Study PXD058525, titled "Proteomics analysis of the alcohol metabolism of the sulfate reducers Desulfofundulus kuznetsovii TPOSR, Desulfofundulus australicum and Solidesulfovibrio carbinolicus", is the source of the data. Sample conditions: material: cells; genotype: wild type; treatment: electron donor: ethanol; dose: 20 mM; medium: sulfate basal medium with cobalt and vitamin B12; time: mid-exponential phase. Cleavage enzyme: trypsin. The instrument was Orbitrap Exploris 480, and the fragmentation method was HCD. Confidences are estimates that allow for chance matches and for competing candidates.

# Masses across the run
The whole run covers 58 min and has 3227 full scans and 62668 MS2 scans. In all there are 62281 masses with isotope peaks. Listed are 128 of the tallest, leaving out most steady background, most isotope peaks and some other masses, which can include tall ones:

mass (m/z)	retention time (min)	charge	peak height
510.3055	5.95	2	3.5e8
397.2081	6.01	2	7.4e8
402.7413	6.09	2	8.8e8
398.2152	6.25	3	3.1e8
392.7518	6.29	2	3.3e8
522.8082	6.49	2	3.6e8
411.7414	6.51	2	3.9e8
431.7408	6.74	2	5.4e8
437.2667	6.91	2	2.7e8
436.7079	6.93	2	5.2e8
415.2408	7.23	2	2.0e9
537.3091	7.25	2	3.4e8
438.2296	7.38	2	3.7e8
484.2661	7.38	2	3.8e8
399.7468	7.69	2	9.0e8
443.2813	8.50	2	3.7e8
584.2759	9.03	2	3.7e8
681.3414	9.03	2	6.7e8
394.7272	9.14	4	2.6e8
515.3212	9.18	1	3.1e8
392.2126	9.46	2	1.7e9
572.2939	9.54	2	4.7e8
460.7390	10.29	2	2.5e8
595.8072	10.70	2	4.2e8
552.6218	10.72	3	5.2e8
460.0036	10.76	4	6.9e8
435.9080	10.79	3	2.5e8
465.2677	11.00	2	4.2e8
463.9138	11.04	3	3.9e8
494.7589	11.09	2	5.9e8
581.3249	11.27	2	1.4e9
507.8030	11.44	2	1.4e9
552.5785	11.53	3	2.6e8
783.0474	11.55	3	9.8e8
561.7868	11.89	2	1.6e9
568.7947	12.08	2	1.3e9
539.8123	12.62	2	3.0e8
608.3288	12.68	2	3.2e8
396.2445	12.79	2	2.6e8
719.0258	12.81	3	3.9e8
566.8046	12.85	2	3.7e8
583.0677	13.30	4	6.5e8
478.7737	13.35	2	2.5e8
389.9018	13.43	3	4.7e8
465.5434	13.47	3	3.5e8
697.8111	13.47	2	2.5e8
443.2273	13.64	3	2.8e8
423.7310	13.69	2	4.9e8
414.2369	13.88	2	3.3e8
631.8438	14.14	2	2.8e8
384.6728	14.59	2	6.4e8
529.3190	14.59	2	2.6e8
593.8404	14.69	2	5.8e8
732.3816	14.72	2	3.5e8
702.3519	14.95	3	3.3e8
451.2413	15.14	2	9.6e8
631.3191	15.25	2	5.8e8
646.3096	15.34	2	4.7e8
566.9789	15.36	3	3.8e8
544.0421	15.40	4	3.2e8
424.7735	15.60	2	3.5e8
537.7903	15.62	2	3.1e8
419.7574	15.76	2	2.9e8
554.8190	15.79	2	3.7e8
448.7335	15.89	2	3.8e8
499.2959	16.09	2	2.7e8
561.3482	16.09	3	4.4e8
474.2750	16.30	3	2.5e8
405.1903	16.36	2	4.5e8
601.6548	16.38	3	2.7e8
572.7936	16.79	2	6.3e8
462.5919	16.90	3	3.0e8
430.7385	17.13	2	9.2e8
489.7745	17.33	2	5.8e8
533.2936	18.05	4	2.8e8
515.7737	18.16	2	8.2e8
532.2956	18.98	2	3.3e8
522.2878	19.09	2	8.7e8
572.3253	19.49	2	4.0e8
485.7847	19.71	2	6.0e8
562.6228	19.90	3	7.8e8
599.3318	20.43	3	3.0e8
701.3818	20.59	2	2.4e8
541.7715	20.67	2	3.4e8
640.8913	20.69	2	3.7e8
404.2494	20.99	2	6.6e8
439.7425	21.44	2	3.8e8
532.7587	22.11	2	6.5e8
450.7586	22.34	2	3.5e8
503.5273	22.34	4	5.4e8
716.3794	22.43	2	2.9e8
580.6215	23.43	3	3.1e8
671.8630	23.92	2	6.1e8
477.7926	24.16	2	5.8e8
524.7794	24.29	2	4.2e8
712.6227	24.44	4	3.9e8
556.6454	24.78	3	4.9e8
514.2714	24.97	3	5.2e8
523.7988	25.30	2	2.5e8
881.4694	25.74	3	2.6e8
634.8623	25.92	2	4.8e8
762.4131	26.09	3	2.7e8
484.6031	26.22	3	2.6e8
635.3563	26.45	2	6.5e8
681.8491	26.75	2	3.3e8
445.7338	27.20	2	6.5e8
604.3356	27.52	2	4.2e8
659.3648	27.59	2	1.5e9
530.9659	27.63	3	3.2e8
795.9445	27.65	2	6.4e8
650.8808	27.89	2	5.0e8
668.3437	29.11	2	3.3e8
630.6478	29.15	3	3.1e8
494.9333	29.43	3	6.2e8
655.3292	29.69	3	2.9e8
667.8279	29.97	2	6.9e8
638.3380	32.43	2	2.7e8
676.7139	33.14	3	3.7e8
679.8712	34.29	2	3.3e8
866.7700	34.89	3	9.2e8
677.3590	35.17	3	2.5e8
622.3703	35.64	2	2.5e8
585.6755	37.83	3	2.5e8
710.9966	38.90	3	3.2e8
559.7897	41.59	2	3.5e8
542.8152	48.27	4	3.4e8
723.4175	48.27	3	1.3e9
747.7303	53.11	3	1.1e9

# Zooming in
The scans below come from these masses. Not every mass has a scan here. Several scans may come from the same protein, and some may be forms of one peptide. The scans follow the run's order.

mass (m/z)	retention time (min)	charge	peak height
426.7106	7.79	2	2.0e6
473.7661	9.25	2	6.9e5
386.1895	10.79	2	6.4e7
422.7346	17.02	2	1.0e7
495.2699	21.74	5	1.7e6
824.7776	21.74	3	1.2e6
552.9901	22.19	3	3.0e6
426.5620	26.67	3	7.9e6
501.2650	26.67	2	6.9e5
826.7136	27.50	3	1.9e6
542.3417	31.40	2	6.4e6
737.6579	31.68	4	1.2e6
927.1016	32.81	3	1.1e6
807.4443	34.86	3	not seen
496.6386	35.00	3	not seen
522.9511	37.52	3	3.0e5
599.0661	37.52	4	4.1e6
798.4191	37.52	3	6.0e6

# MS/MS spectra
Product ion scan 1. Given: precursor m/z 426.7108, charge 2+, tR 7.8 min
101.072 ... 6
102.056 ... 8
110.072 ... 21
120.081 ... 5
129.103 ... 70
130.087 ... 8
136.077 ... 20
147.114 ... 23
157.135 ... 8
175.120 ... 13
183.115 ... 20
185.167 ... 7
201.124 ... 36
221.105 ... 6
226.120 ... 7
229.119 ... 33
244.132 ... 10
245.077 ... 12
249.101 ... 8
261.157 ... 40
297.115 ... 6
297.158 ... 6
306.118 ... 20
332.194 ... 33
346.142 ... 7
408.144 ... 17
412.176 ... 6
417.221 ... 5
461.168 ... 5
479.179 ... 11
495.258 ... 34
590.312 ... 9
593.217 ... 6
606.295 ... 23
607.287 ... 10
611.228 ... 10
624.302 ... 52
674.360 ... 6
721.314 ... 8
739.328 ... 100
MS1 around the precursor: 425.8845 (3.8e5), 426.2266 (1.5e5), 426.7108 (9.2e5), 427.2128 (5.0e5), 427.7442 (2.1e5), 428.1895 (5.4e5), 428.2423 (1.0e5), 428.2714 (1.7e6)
Putative IDs:
1. LDEYANK: 0.99
Source protein: Fructose-1,6-bisphosphatase class 1 (fbp, A0A4P6HQT0, Solidesulfovibrio carbinolicus)
Marked peaks:
101.072 ... 6 [unknown]
102.056 ... 8 [imm E]
110.072 ... 21 [unknown]
120.081 ... 5 [unknown]
129.103 ... 70 [y1-H2O]
130.087 ... 8 [y1-NH3]
136.077 ... 20 [imm Y]
147.114 ... 23 [y1]
157.135 ... 8 [unknown]
175.120 ... 13 [unknown]
183.115 ... 20 [unknown]
185.167 ... 7 [unknown]
201.124 ... 36 [a2]
221.105 ... 6 [unknown]
226.120 ... 7 [unknown]
229.119 ... 33 [b2]
244.132 ... 10 [y2-NH3]
245.077 ... 12 [int(DE)]
249.101 ... 8 [unknown]
261.157 ... 40 [y2]
297.115 ... 6 [unknown]
297.158 ... 6 [unknown]
306.118 ... 20 [unknown]
332.194 ... 33 [y3]
346.142 ... 7 [unknown]
408.144 ... 17 [int(DEY)]
412.176 ... 6 [unknown]
417.221 ... 5 [unknown]
461.168 ... 5 [unknown]
479.179 ... 11 [int(DEYA)]
495.258 ... 34 [y4]
590.312 ... 9 [unknown]
593.217 ... 6 [unknown]
606.295 ... 23 [y5-H2O]
607.287 ... 10 [unknown]
611.228 ... 10 [unknown]
624.302 ... 52 [y5]
674.360 ... 6 [unknown]
721.314 ... 8 [y6-H2O]
739.328 ... 100 [y6]

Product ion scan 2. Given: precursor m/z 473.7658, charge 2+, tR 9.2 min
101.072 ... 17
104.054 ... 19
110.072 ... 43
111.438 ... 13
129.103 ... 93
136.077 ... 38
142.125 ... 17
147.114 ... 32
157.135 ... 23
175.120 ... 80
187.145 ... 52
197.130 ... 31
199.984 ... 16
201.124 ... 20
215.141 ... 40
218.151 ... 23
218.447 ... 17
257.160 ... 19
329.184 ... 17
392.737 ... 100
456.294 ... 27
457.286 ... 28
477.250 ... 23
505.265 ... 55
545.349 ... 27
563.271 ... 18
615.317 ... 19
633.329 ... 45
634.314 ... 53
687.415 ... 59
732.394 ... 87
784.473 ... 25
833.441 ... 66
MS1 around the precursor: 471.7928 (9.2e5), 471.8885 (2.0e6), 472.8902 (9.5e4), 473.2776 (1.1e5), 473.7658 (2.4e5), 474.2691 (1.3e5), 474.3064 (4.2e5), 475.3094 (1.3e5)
Putative IDs:
1. ITVQSAEAK: 0.99
Source protein: Probable peptidoglycan glycosyltransferase FtsW (ftsW, A0A4P6HIN8, Solidesulfovibrio carbinolicus)
Marked peaks:
101.072 ... 17 [imm Q]
104.054 ... 19 [unknown]
110.072 ... 43 [unknown]
111.438 ... 13 [unknown]
129.103 ... 93 [y1-H2O]
136.077 ... 38 [unknown]
142.125 ... 17 [unknown]
147.114 ... 32 [y1]
157.135 ... 23 [unknown]
175.120 ... 80 [unknown]
187.145 ... 52 [a2]
197.130 ... 31 [b2-H2O]
199.984 ... 16 [unknown]
201.124 ... 20 [y2-NH3]
215.141 ... 40 [b2]
218.151 ... 23 [y2]
218.447 ... 17 [unknown]
257.160 ... 19 [unknown]
329.184 ... 17 [y3-H2O]
392.737 ... 100 [unknown]
456.294 ... 27 [unknown]
457.286 ... 28 [unknown]
477.250 ... 23 [unknown]
505.265 ... 55 [y5]
545.349 ... 27 [unknown]
563.271 ... 18 [unknown]
615.317 ... 19 [y6-H2O]
633.329 ... 45 [y6]
634.314 ... 53 [unknown]
687.415 ... 59 [unknown]
732.394 ... 87 [y7]
784.473 ... 25 [unknown]
833.441 ... 66 [y8]

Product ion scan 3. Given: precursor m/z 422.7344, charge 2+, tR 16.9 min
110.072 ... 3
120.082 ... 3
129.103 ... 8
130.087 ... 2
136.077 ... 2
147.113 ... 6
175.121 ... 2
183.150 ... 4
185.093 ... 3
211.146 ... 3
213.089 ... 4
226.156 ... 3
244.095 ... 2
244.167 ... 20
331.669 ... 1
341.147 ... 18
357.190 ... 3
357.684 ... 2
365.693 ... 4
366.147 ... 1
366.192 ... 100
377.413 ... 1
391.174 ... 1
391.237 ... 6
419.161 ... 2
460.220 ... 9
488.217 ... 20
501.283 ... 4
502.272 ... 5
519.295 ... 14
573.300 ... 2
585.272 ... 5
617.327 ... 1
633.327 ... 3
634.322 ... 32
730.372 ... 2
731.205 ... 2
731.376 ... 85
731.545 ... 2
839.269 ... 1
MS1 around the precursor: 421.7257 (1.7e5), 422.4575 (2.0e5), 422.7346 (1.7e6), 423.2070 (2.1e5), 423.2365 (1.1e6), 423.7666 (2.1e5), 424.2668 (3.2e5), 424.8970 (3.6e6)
Putative IDs:
1. IPDQFPK: 0.99
Source protein: Fructose-1,6-bisphosphatase class 1 (fbp, A0A4P6HQT0, Solidesulfovibrio carbinolicus)
Marked peaks:
110.072 ... 3 [unknown]
120.082 ... 3 [imm F]
129.103 ... 8 [y1-H2O]
130.087 ... 2 [y1-NH3]
136.077 ... 2 [unknown]
147.113 ... 6 [y1]
175.121 ... 2 [unknown]
183.150 ... 4 [a2]
185.093 ... 3 [int(PD-CO)]
211.146 ... 3 [b2]
213.089 ... 4 [int(PD)]
226.156 ... 3 [y2-H2O]
244.095 ... 2 [int(DQ)]
244.167 ... 20 [y2]
331.669 ... 1 [unknown]
341.147 ... 18 [int(PDQ)]
357.190 ... 3 [y6-H2O++]
357.684 ... 2 [unknown]
365.693 ... 4 [unknown]
366.147 ... 1 [unknown]
366.192 ... 100 [y6++]
377.413 ... 1 [unknown]
391.174 ... 1 [unknown]
391.237 ... 6 [y3]
419.161 ... 2 [unknown]
460.220 ... 9 [unknown]
488.217 ... 20 [int(PDQF)]
501.283 ... 4 [y4-H2O]
502.272 ... 5 [y4-NH3]
519.295 ... 14 [y4]
573.300 ... 2 [unknown]
585.272 ... 5 [int(PDQFP)]
617.327 ... 1 [unknown]
633.327 ... 3 [unknown]
634.322 ... 32 [y5]
730.372 ... 2 [unknown]
731.205 ... 2 [unknown]
731.376 ... 85 [y6]
731.545 ... 2 [unknown]
839.269 ... 1 [unknown]

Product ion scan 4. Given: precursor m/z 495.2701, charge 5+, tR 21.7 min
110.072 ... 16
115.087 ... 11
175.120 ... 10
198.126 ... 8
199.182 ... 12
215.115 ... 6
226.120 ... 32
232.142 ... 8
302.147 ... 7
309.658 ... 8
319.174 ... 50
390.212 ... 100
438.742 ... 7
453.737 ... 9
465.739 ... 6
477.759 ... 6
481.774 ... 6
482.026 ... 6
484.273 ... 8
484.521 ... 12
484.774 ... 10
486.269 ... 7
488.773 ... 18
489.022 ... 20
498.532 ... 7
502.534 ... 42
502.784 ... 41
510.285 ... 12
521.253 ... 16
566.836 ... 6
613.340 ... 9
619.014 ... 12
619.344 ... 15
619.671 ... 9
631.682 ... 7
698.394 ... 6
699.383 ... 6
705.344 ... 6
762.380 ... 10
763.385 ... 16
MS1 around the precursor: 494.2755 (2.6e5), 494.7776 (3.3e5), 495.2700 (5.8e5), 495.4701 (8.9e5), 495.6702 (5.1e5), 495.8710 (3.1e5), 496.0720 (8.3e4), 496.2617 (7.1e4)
Putative IDs:
1. PQITVTEHLLLHQKESPMASGR: 0.90
Source protein: Fructose-1,6-bisphosphatase class 1 (fbp, A0A4P6HQT0, Solidesulfovibrio carbinolicus)
Marked peaks:
110.072 ... 16 [imm H]
115.087 ... 11 [unknown]
175.120 ... 10 [y1]
198.126 ... 8 [a2]
199.182 ... 12 [unknown]
215.115 ... 6 [y2-NH3]
226.120 ... 32 [b2]
232.142 ... 8 [y2]
302.147 ... 7 [y3-NH3]
309.658 ... 8 [y6++]
319.174 ... 50 [y3]
390.212 ... 100 [y4]
438.742 ... 7 [unknown]
453.737 ... 9 [b8++]
465.739 ... 6 [unknown]
477.759 ... 6 [unknown]
481.774 ... 6 [unknown]
482.026 ... 6 [unknown]
484.273 ... 8 [unknown]
484.521 ... 12 [unknown]
484.774 ... 10 [unknown]
486.269 ... 7 [unknown]
488.773 ... 18 [unknown]
489.022 ... 20 [unknown]
498.532 ... 7 [unknown]
502.534 ... 42 [unknown]
502.784 ... 41 [unknown]
510.285 ... 12 [b9++]
521.253 ... 16 [y5]
566.836 ... 6 [unknown]
613.340 ... 9 [unknown]
619.014 ... 12 [b16+++]
619.344 ... 15 [b16+++ isotope]
619.671 ... 9 [unknown]
631.682 ... 7 [unknown]
698.394 ... 6 [unknown]
699.383 ... 6 [unknown]
705.344 ... 6 [y7]
762.380 ... 10 [unknown]
763.385 ... 16 [unknown]

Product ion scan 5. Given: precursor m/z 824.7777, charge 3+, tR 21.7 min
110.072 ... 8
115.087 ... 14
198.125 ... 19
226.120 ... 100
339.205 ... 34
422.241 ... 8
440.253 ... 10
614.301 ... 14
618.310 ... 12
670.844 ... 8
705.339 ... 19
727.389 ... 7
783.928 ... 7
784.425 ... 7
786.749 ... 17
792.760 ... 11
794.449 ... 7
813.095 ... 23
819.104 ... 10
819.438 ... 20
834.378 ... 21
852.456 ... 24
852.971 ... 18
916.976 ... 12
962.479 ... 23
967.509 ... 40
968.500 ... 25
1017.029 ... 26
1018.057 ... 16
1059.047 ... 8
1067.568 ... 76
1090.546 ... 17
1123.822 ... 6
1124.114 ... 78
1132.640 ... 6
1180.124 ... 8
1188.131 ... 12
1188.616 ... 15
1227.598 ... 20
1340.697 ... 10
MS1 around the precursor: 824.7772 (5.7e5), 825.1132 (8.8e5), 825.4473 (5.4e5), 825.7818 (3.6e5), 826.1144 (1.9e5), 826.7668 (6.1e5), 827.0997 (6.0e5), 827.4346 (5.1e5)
Putative IDs:
1. PQITVTEHLLLHQKESPMASGR: 0.99
Source protein: Fructose-1,6-bisphosphatase class 1 (fbp, A0A4P6HQT0, Solidesulfovibrio carbinolicus)
Marked peaks:
110.072 ... 8 [imm H]
115.087 ... 14 [unknown]
198.125 ... 19 [a2]
226.120 ... 100 [b2]
339.205 ... 34 [b3]
422.241 ... 8 [b4-H2O]
440.253 ... 10 [b4]
614.301 ... 14 [y11++]
618.310 ... 12 [y6]
670.844 ... 8 [y12++]
705.339 ... 19 [y7]
727.389 ... 7 [y13++]
783.928 ... 7 [y14++]
784.425 ... 7 [y14++ isotope]
786.749 ... 17 [unknown]
792.760 ... 11 [unknown]
794.449 ... 7 [unknown]
813.095 ... 23 [unknown]
819.104 ... 10 [precursor-NH3+++]
819.438 ... 20 [precursor-NH3+++ isotope]
834.378 ... 21 [y8]
852.456 ... 24 [y15++]
852.971 ... 18 [unknown]
916.976 ... 12 [y16++]
962.479 ... 23 [y9]
967.509 ... 40 [y17++]
968.500 ... 25 [unknown]
1017.029 ... 26 [y18++]
1018.057 ... 16 [unknown]
1059.047 ... 8 [y19-NH3++]
1067.568 ... 76 [y19++]
1090.546 ... 17 [y10]
1123.822 ... 6 [unknown]
1124.114 ... 78 [y20++]
1132.640 ... 6 [b10]
1180.124 ... 8 [unknown]
1188.131 ... 12 [y21++]
1188.616 ... 15 [unknown]
1227.598 ... 20 [y11]
1340.697 ... 10 [y12]

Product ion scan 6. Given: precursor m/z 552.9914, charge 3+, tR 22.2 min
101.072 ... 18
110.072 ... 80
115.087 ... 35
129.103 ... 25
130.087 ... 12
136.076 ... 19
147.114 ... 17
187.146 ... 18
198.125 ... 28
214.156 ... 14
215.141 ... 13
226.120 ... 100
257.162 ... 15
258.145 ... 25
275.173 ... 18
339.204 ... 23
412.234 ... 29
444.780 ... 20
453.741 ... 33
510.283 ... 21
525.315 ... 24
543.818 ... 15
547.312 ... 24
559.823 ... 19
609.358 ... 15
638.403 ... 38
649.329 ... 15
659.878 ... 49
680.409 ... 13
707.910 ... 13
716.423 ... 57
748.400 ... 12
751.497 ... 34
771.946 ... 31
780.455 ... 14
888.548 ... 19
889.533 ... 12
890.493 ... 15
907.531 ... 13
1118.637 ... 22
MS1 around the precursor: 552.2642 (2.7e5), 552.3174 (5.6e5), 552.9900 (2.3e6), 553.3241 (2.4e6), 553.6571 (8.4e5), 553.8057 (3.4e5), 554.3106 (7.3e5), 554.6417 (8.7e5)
Compared with scan 5, this peptide measures about 815.36 Da lighter. The peaks in common include that scan's b2 and b3. Shifted by that mass, divided by the ion's charge: scan 5's y9 to 147.114 (y1 here), y11 to 412.234 (y3 here), y15++ to 444.780 (y7++ here), y17++ to 559.823 (y9++ here), y18++ to 609.358 (y10++ here).
Putative IDs:
1. PQITVTEHLLLHQK: 0.99
Source protein: Fructose-1,6-bisphosphatase class 1 (fbp, A0A4P6HQT0, Solidesulfovibrio carbinolicus)
Marked peaks:
101.072 ... 18 [imm Q]
110.072 ... 80 [imm H]
115.087 ... 35 [unknown]
129.103 ... 25 [y1-H2O]
130.087 ... 12 [y1-NH3]
136.076 ... 19 [unknown]
147.114 ... 17 [y1]
187.146 ... 18 [int(IT-CO)]
198.125 ... 28 [a2]
214.156 ... 14 [unknown]
215.141 ... 13 [int(IT)]
226.120 ... 100 [b2]
257.162 ... 15 [y2-H2O]
258.145 ... 25 [y2-NH3]
275.173 ... 18 [y2]
339.204 ... 23 [b3]
412.234 ... 29 [y3]
444.780 ... 20 [y7++]
453.741 ... 33 [b8++]
510.283 ... 21 [b9++]
525.315 ... 24 [y4]
543.818 ... 15 [unknown]
547.312 ... 24 [precursor-NH3+++]
559.823 ... 19 [y9++]
609.358 ... 15 [y10++]
638.403 ... 38 [y5]
649.329 ... 15 [unknown]
659.878 ... 49 [y11++]
680.409 ... 13 [unknown]
707.910 ... 13 [y12-NH3++]
716.423 ... 57 [y12++]
748.400 ... 12 [unknown]
751.497 ... 34 [unknown]
771.946 ... 31 [y13-NH3++]
780.455 ... 14 [y13++]
888.548 ... 19 [y7]
889.533 ... 12 [unknown]
890.493 ... 15 [unknown]
907.531 ... 13 [unknown]
1118.637 ... 22 [y9]

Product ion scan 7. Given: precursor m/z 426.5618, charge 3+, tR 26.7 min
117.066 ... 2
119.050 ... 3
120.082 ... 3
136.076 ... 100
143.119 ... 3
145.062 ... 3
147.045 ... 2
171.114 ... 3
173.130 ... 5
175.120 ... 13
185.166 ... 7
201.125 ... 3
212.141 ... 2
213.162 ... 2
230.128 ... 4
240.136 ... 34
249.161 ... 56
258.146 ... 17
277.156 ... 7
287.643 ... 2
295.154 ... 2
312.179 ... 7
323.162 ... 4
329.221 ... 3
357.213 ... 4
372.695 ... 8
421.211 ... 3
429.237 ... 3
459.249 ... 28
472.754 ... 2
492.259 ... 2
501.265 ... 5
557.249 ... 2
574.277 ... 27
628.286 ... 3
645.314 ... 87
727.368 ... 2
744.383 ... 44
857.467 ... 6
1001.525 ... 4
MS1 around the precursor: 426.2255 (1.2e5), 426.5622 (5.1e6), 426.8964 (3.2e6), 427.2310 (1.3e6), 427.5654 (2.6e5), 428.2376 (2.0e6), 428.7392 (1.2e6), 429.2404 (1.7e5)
Putative IDs:
1. YIGSLVADFHR: 0.99
Source protein: Fructose-1,6-bisphosphatase class 1 (fbp, A0A4P6HQT0, Solidesulfovibrio carbinolicus)
Marked peaks:
117.066 ... 2 [int(GS-CO)]
119.050 ... 3 [unknown]
120.082 ... 3 [imm F]
136.076 ... 100 [imm Y]
143.119 ... 3 [int(IG-CO)]
145.062 ... 3 [int(GS)]
147.045 ... 2 [unknown]
171.114 ... 3 [int(IG)]
173.130 ... 5 [int(SL-CO)]
175.120 ... 13 [y1]
185.166 ... 7 [int(LV-CO)]
201.125 ... 3 [int(SL)]
212.141 ... 2 [unknown]
213.162 ... 2 [int(LV)]
230.128 ... 4 [y3++]
240.136 ... 34 [int(IGS-H2O)]
249.161 ... 56 [a2]
258.146 ... 17 [int(IGS)]
277.156 ... 7 [b2]
287.643 ... 2 [y4++]
295.154 ... 2 [y2-NH3]
312.179 ... 7 [y2]
323.162 ... 4 [y5++]
329.221 ... 3 [unknown]
357.213 ... 4 [int(GSLV)]
372.695 ... 8 [y6++]
421.211 ... 3 [b4]
429.237 ... 3 [y7++]
459.249 ... 28 [y3]
472.754 ... 2 [y8++]
492.259 ... 2 [y9-H2O++]
501.265 ... 5 [y9++]
557.249 ... 2 [y4-NH3]
574.277 ... 27 [y4]
628.286 ... 3 [y5-NH3]
645.314 ... 87 [y5]
727.368 ... 2 [unknown]
744.383 ... 44 [y6]
857.467 ... 6 [y7]
1001.525 ... 4 [y9]

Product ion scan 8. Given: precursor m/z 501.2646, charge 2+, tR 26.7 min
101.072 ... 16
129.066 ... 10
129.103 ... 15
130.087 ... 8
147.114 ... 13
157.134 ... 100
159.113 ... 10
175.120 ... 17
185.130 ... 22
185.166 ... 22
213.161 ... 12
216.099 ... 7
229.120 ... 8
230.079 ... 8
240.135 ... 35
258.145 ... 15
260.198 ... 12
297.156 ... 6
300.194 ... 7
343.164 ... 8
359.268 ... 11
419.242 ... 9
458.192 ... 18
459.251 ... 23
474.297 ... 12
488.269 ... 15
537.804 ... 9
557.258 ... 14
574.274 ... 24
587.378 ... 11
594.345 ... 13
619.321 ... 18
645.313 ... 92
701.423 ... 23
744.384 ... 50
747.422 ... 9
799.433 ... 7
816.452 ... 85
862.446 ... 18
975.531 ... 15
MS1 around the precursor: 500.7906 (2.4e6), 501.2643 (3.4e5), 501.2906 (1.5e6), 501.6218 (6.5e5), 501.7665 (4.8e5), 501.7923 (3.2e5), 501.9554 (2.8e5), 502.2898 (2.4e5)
Against scan 7, the neutral mass is about 276.15 Da lighter. The two peak together, so the shorter may have broken off the longer in the ion source. Shared peaks include scan 7's y1, y3, y4, y5 and y6.
Putative IDs:
1. GSLVADFHR: 0.99
Source protein: Fructose-1,6-bisphosphatase class 1 (fbp, A0A4P6HQT0, Solidesulfovibrio carbinolicus)
Marked peaks:
101.072 ... 16 [unknown]
129.066 ... 10 [unknown]
129.103 ... 15 [unknown]
130.087 ... 8 [unknown]
147.114 ... 13 [unknown]
157.134 ... 100 [unknown]
159.113 ... 10 [unknown]
175.120 ... 17 [y1]
185.130 ... 22 [unknown]
185.166 ... 22 [unknown]
213.161 ... 12 [unknown]
216.099 ... 7 [unknown]
229.120 ... 8 [unknown]
230.079 ... 8 [unknown]
240.135 ... 35 [b3-H2O]
258.145 ... 15 [b3]
260.198 ... 12 [unknown]
297.156 ... 6 [unknown]
300.194 ... 7 [int(SLV)]
343.164 ... 8 [unknown]
359.268 ... 11 [unknown]
419.242 ... 9 [unknown]
458.192 ... 18 [unknown]
459.251 ... 23 [y3]
474.297 ... 12 [unknown]
488.269 ... 15 [unknown]
537.804 ... 9 [unknown]
557.258 ... 14 [y4-NH3]
574.274 ... 24 [y4]
587.378 ... 11 [unknown]
594.345 ... 13 [unknown]
619.321 ... 18 [unknown]
645.313 ... 92 [y5]
701.423 ... 23 [unknown]
744.384 ... 50 [y6]
747.422 ... 9 [unknown]
799.433 ... 7 [unknown]
816.452 ... 85 [unknown]
862.446 ... 18 [unknown]
975.531 ... 15 [unknown]

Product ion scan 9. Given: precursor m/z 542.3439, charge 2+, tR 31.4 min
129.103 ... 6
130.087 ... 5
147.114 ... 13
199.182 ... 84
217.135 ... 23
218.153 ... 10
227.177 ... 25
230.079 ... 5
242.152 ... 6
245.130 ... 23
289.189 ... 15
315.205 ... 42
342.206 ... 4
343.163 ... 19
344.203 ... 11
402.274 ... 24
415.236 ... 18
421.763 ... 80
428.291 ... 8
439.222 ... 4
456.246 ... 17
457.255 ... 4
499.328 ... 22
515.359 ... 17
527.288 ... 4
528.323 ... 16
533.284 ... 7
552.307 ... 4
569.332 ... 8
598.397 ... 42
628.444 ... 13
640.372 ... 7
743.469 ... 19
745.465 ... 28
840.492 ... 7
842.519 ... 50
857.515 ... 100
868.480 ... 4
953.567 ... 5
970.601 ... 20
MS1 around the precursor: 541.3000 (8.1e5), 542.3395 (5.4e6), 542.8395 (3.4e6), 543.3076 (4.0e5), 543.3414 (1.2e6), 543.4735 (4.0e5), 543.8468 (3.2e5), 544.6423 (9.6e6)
Putative IDs:
1. LLNDLILAAK: 0.99
Source protein: Fructose-1,6-bisphosphatase class 1 (fbp, A0A4P6HQT0, Solidesulfovibrio carbinolicus)
Marked peaks:
129.103 ... 6 [y1-H2O]
130.087 ... 5 [y1-NH3]
147.114 ... 13 [y1]
199.182 ... 84 [a2]
217.135 ... 23 [unknown]
218.153 ... 10 [y2]
227.177 ... 25 [b2]
230.079 ... 5 [int(ND)]
242.152 ... 6 [unknown]
245.130 ... 23 [unknown]
289.189 ... 15 [y3]
315.205 ... 42 [unknown]
342.206 ... 4 [int(DLI)]
343.163 ... 19 [int(LND)]
344.203 ... 11 [unknown]
402.274 ... 24 [y4]
415.236 ... 18 [unknown]
421.763 ... 80 [unknown]
428.291 ... 8 [unknown]
439.222 ... 4 [b4-NH3]
456.246 ... 17 [b4]
457.255 ... 4 [unknown]
499.328 ... 22 [unknown]
515.359 ... 17 [y5]
527.288 ... 4 [unknown]
528.323 ... 16 [unknown]
533.284 ... 7 [unknown]
552.307 ... 4 [b5-NH3]
569.332 ... 8 [b5]
598.397 ... 42 [unknown]
628.444 ... 13 [y6]
640.372 ... 7 [unknown]
743.469 ... 19 [y7]
745.465 ... 28 [unknown]
840.492 ... 7 [y8-NH3]
842.519 ... 50 [unknown]
857.515 ... 100 [y8]
868.480 ... 4 [unknown]
953.567 ... 5 [y9-NH3]
970.601 ... 20 [y9]
Looks chimeric with: AGLPFVALPAK, charge 2, m/z 542.34; its peaks: 242.152 is b3 | 315.205 is y3 | 428.291 is y4 | 499.328 is y5 | 598.397 is y6 | 745.465 is y7 | 842.519 is y8

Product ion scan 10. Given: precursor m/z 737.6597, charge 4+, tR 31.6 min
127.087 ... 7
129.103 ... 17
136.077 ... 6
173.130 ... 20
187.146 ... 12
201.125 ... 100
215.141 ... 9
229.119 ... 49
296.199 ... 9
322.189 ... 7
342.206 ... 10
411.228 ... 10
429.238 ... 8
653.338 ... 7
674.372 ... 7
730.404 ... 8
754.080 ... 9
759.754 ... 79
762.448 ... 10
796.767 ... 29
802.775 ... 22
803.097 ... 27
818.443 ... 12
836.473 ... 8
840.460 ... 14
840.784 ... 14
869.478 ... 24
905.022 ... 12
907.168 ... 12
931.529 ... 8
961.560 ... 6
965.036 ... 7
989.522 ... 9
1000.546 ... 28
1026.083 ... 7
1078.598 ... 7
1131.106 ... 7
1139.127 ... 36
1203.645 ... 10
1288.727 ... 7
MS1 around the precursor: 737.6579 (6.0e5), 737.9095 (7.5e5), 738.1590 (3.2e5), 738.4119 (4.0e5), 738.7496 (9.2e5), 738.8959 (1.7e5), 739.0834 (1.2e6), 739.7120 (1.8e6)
Putative IDs:
1. DILSIEPEELHQRVPLFIGSKNDVAK: 0.99
Source protein: Fructose-1,6-bisphosphatase class 1 (fbp, A0A4P6HQT0, Solidesulfovibrio carbinolicus)
Marked peaks:
127.087 ... 7 [unknown]
129.103 ... 17 [y1-H2O]
136.077 ... 6 [unknown]
173.130 ... 20 [unknown]
187.146 ... 12 [unknown]
201.125 ... 100 [a2]
215.141 ... 9 [unknown]
229.119 ... 49 [b2]
296.199 ... 9 [unknown]
322.189 ... 7 [unknown]
342.206 ... 10 [b3]
411.228 ... 10 [b4-H2O]
429.238 ... 8 [b4]
653.338 ... 7 [unknown]
674.372 ... 7 [unknown]
730.404 ... 8 [unknown]
754.080 ... 9 [unknown]
759.754 ... 79 [y20+++]
762.448 ... 10 [unknown]
796.767 ... 29 [unknown]
802.775 ... 22 [y21+++]
803.097 ... 27 [unknown]
818.443 ... 12 [y8]
836.473 ... 8 [y15++]
840.460 ... 14 [y22+++]
840.784 ... 14 [unknown]
869.478 ... 24 [y23+++]
905.022 ... 12 [y16++]
907.168 ... 12 [y24+++]
931.529 ... 8 [y9]
961.560 ... 6 [y17++]
965.036 ... 7 [unknown]
989.522 ... 9 [unknown]
1000.546 ... 28 [b17-NH3++]
1026.083 ... 7 [y18++]
1078.598 ... 7 [y10]
1131.106 ... 7 [unknown]
1139.127 ... 36 [y20++]
1203.645 ... 10 [y21++]
1288.727 ... 7 [y12]

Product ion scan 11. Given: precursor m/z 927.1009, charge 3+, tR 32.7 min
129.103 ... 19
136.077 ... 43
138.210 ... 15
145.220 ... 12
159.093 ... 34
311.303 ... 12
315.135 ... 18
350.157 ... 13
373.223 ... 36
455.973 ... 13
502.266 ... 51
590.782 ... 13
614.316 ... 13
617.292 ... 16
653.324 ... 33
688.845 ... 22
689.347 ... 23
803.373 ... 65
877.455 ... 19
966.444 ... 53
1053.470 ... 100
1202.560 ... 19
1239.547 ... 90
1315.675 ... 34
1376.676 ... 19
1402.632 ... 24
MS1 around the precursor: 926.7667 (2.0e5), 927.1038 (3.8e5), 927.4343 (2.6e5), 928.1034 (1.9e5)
Putative IDs:
1. TPETGKVYSVNEAYWSYWDEPTR as its M+1 isotope: 0.90
Source protein: Fructose-1,6-bisphosphatase class 1 (fbp, A0A4P6HQT0, Solidesulfovibrio carbinolicus)
Marked peaks:
129.103 ... 19 [unknown]
136.077 ... 43 [imm Y]
138.210 ... 15 [unknown]
145.220 ... 12 [unknown]
159.093 ... 34 [imm W]
311.303 ... 12 [unknown]
315.135 ... 18 [unknown]
350.157 ... 13 [unknown]
373.223 ... 36 [y3]
455.973 ... 13 [unknown]
502.266 ... 51 [y4]
590.782 ... 13 [unknown]
614.316 ... 13 [b6]
617.292 ... 16 [y5]
653.324 ... 33 [b12++]
688.845 ... 22 [b13++]
689.347 ... 23 [b13++ isotope]
803.373 ... 65 [y6]
877.455 ... 19 [unknown]
966.444 ... 53 [y7]
1053.470 ... 100 [y8]
1202.560 ... 19 [unknown]
1239.547 ... 90 [y9]
1315.675 ... 34 [unknown]
1376.676 ... 19 [b13]
1402.632 ... 24 [y10]

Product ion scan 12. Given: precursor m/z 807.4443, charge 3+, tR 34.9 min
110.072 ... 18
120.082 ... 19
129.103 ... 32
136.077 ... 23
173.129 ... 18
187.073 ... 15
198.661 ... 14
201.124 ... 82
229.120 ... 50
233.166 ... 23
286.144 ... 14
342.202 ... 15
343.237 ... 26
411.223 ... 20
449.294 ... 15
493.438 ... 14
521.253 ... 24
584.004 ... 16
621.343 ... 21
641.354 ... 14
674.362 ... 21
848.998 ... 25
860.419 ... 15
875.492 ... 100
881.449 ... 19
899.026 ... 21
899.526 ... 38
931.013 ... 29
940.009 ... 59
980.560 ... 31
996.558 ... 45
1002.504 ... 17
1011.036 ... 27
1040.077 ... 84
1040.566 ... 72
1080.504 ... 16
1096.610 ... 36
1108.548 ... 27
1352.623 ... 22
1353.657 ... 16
Compared with scan 10, the neutral mass is about 527.30 Da lighter. The peaks in common include scan 10's b2 and b3. Moved by the same mass, divided by the ion's charge: that scan's y20++ to 875.492 (y15++ here), y21++ to 940.009 (y16++ here).
Putative IDs:
1. DILSIEPEELHQRVPLFIGSK: 0.90
Source protein: Fructose-1,6-bisphosphatase class 1 (fbp, A0A4P6HQT0, Solidesulfovibrio carbinolicus)
Marked peaks:
110.072 ... 18 [imm H]
120.082 ... 19 [imm F]
129.103 ... 32 [y1-H2O]
136.077 ... 23 [unknown]
173.129 ... 18 [unknown]
187.073 ... 15 [unknown]
198.661 ... 14 [unknown]
201.124 ... 82 [a2]
229.120 ... 50 [b2]
233.166 ... 23 [unknown]
286.144 ... 14 [unknown]
342.202 ... 15 [b3]
343.237 ... 26 [unknown]
411.223 ... 20 [b4-H2O]
449.294 ... 15 [unknown]
493.438 ... 14 [unknown]
521.253 ... 24 [unknown]
584.004 ... 16 [unknown]
621.343 ... 21 [unknown]
641.354 ... 14 [unknown]
674.362 ... 21 [unknown]
848.998 ... 25 [unknown]
860.419 ... 15 [unknown]
875.492 ... 100 [y15++]
881.449 ... 19 [unknown]
899.026 ... 21 [unknown]
899.526 ... 38 [unknown]
931.013 ... 29 [y16-H2O++]
940.009 ... 59 [y16++]
980.560 ... 31 [unknown]
996.558 ... 45 [y17++]
1002.504 ... 17 [unknown]
1011.036 ... 27 [unknown]
1040.077 ... 84 [y18++]
1040.566 ... 72 [unknown]
1080.504 ... 16 [unknown]
1096.610 ... 36 [y19++]
1108.548 ... 27 [unknown]
1352.623 ... 22 [unknown]
1353.657 ... 16 [unknown]

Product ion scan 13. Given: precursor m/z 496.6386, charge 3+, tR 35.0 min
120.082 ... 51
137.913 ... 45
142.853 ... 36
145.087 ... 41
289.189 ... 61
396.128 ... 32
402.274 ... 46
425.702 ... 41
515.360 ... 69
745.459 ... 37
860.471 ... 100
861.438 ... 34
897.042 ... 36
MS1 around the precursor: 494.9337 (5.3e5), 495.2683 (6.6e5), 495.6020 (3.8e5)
Relative to scan 9, this peptide measures about 404.22 Da heavier. The peaks in common include that scan's y3, y4 and y5. Moved by the same mass: that scan's b4 to 860.471 (b7 here).
Putative IDs:
1. FTRLLNDLILAAK: 0.90
Source protein: Fructose-1,6-bisphosphatase class 1 (fbp, A0A4P6HQT0, Solidesulfovibrio carbinolicus)
Marked peaks:
120.082 ... 51 [imm F]
137.913 ... 45 [unknown]
142.853 ... 36 [unknown]
145.087 ... 41 [unknown]
289.189 ... 61 [y3]
396.128 ... 32 [unknown]
402.274 ... 46 [y4]
425.702 ... 41 [unknown]
515.360 ... 69 [y5]
745.459 ... 37 [unknown]
860.471 ... 100 [b7]
861.438 ... 34 [unknown]
897.042 ... 36 [unknown]

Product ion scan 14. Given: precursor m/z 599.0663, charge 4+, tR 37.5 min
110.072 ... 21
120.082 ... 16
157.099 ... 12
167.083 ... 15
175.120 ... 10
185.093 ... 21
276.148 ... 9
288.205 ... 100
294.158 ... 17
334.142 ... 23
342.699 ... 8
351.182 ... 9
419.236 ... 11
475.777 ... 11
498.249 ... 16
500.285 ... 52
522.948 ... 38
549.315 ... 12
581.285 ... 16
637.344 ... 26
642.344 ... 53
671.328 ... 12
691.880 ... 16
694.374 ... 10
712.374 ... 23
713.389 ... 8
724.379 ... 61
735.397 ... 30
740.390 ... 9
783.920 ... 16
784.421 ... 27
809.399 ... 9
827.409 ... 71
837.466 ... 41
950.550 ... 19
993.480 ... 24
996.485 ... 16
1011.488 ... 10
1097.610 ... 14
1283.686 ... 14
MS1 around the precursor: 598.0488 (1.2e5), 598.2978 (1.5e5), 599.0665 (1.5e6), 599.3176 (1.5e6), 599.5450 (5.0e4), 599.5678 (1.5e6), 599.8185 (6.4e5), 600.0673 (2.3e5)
Putative IDs:
1. GVHGFTLDPSVGEFLLSHPDIR: 0.99
Source protein: Fructose-1,6-bisphosphatase class 1 (fbp, A0A4P6HQT0, Solidesulfovibrio carbinolicus)
Marked peaks:
110.072 ... 21 [imm H]
120.082 ... 16 [imm F]
157.099 ... 12 [b2]
167.083 ... 15 [int(PS-H2O)]
175.120 ... 10 [y1]
185.093 ... 21 [int(PS)]
276.148 ... 9 [b3-H2O]
288.205 ... 100 [y2]
294.158 ... 17 [b3]
334.142 ... 23 [int(GEF)]
342.699 ... 8 [unknown]
351.182 ... 9 [b4]
419.236 ... 11 [y7++]
475.777 ... 11 [y8++]
498.249 ... 16 [b5]
500.285 ... 52 [y4]
522.948 ... 38 [y14+++]
549.315 ... 12 [y9++]
581.285 ... 16 [b6-H2O]
637.344 ... 26 [y5]
642.344 ... 53 [y11++]
671.328 ... 12 [unknown]
691.880 ... 16 [y12++]
694.374 ... 10 [b7-H2O]
712.374 ... 23 [b7]
713.389 ... 8 [unknown]
724.379 ... 61 [y6]
735.397 ... 30 [y13++]
740.390 ... 9 [b21+++]
783.920 ... 16 [y14++]
784.421 ... 27 [y14++ isotope]
809.399 ... 9 [b8-H2O]
827.409 ... 71 [b8]
837.466 ... 41 [y7]
950.550 ... 19 [y8]
993.480 ... 24 [b10-H2O]
996.485 ... 16 [unknown]
1011.488 ... 10 [b10]
1097.610 ... 14 [y9]
1283.686 ... 14 [y11]

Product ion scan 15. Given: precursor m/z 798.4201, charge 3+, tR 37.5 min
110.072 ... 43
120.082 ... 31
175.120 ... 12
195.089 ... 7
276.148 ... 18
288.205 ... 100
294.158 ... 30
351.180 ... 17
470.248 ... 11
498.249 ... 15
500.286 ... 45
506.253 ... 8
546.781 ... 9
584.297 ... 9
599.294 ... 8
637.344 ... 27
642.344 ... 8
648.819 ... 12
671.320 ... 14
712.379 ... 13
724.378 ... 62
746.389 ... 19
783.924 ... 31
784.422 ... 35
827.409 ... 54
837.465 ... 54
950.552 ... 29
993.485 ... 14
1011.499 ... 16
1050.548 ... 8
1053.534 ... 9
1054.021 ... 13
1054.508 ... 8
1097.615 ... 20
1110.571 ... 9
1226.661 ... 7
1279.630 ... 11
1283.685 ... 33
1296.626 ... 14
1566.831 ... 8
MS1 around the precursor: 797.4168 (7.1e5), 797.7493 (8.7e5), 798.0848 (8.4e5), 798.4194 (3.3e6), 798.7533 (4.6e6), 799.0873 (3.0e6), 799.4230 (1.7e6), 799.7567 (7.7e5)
Same neutral mass as scan 14, in a different charge state and at about the same time. Shared peaks include that scan's y5, y6, y7, y8, y9, y11, y11++ and y14++.
Putative IDs:
1. GVHGFTLDPSVGEFLLSHPDIR: 0.99
Source protein: Fructose-1,6-bisphosphatase class 1 (fbp, A0A4P6HQT0, Solidesulfovibrio carbinolicus)
Marked peaks:
110.072 ... 43 [imm H]
120.082 ... 31 [imm F]
175.120 ... 12 [y1]
195.089 ... 7 [int(HG)]
276.148 ... 18 [b3-H2O]
288.205 ... 100 [y2]
294.158 ... 30 [b3]
351.180 ... 17 [b4]
470.248 ... 11 [unknown]
498.249 ... 15 [b5]
500.286 ... 45 [y4]
506.253 ... 8 [b10++]
546.781 ... 9 [b11-H2O++]
584.297 ... 9 [b12++]
599.294 ... 8 [b6]
637.344 ... 27 [y5]
642.344 ... 8 [y11++]
648.819 ... 12 [b13++]
671.320 ... 14 [unknown]
712.379 ... 13 [b7]
724.378 ... 62 [y6]
746.389 ... 19 [y20+++]
783.924 ... 31 [y14++]
784.422 ... 35 [y14++ isotope]
827.409 ... 54 [b8]
837.465 ... 54 [y7]
950.552 ... 29 [y8]
993.485 ... 14 [b10-H2O]
1011.499 ... 16 [b10]
1050.548 ... 8 [y19++]
1053.534 ... 9 [b20++]
1054.021 ... 13 [unknown]
1054.508 ... 8 [unknown]
1097.615 ... 20 [y9]
1110.571 ... 9 [b11]
1226.661 ... 7 [y10]
1279.630 ... 11 [unknown]
1283.685 ... 33 [y11]
1296.626 ... 14 [b13]
1566.831 ... 8 [y14]

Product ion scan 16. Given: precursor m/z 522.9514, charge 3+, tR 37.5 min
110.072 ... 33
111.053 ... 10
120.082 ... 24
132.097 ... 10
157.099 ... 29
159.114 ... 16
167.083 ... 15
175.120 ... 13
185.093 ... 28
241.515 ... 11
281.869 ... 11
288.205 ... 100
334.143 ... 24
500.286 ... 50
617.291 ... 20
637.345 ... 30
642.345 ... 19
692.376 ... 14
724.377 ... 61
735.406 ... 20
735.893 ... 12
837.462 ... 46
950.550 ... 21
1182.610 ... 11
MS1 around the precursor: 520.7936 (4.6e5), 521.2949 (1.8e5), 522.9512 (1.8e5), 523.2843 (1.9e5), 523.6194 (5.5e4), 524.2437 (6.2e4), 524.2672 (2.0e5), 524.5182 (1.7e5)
Against scan 14, this peptide measures about 826.40 Da lighter. The two peak together, so the shorter may have broken off the longer in the ion source. Recurring here: that scan's y1, y2, y4, y5, y6, y7, y8 and y11++.
Putative IDs:
1. PSVGEFLLSHPDIR: 0.99
Source protein: Fructose-1,6-bisphosphatase class 1 (fbp, A0A4P6HQT0, Solidesulfovibrio carbinolicus)
Marked peaks:
110.072 ... 33 [imm H]
111.053 ... 10 [unknown]
120.082 ... 24 [imm F]
132.097 ... 10 [unknown]
157.099 ... 29 [a2]
159.114 ... 16 [unknown]
167.083 ... 15 [b2-H2O]
175.120 ... 13 [y1]
185.093 ... 28 [b2]
241.515 ... 11 [unknown]
281.869 ... 11 [unknown]
288.205 ... 100 [y2]
334.143 ... 24 [int(GEF)]
500.286 ... 50 [y4]
617.291 ... 20 [b6]
637.345 ... 30 [y5]
642.345 ... 19 [y11++]
692.376 ... 14 [unknown]
724.377 ... 61 [y6]
735.406 ... 20 [unknown]
735.893 ... 12 [unknown]
837.462 ... 46 [y7]
950.550 ... 21 [y8]
1182.610 ... 11 [unknown]

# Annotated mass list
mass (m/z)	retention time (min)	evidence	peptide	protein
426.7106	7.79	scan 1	LDEYANK	fbp
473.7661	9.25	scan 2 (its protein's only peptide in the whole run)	ITVQSAEAK	ftsW (rests on one peptide)
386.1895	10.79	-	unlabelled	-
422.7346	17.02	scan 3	IPDQFPK	fbp
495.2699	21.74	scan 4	PQITVTEHLLLHQKESPMASGR	fbp
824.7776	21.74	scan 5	PQITVTEHLLLHQKESPMASGR	fbp
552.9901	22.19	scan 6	PQITVTEHLLLHQK	fbp
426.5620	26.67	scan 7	YIGSLVADFHR	fbp
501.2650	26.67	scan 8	GSLVADFHR	fbp
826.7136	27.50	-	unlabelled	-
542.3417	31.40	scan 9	LLNDLILAAK	fbp
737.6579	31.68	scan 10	DILSIEPEELHQRVPLFIGSKNDVAK	fbp
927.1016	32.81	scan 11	TPETGKVYSVNEAYWSYWDEPTR as its M+1 isotope	fbp
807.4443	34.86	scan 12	DILSIEPEELHQRVPLFIGSK	fbp
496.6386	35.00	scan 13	FTRLLNDLILAAK	fbp
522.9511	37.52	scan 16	PSVGEFLLSHPDIR	fbp
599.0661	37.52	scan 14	GVHGFTLDPSVGEFLLSHPDIR	fbp
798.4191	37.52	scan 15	GVHGFTLDPSVGEFLLSHPDIR	fbp

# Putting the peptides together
- Scans 1, 3, 4, 5, 6, 7, 8, 9, 10, 11, 12, 13, 14, 15 and 16: 13 peptides of Fructose-1,6-bisphosphatase class 1 (fbp, A0A4P6HQT0, Solidesulfovibrio carbinolicus). These scans cover residues 2-36, 67-73, 99-105, 176-220, 241-251 and 301-326 of its 337 residues.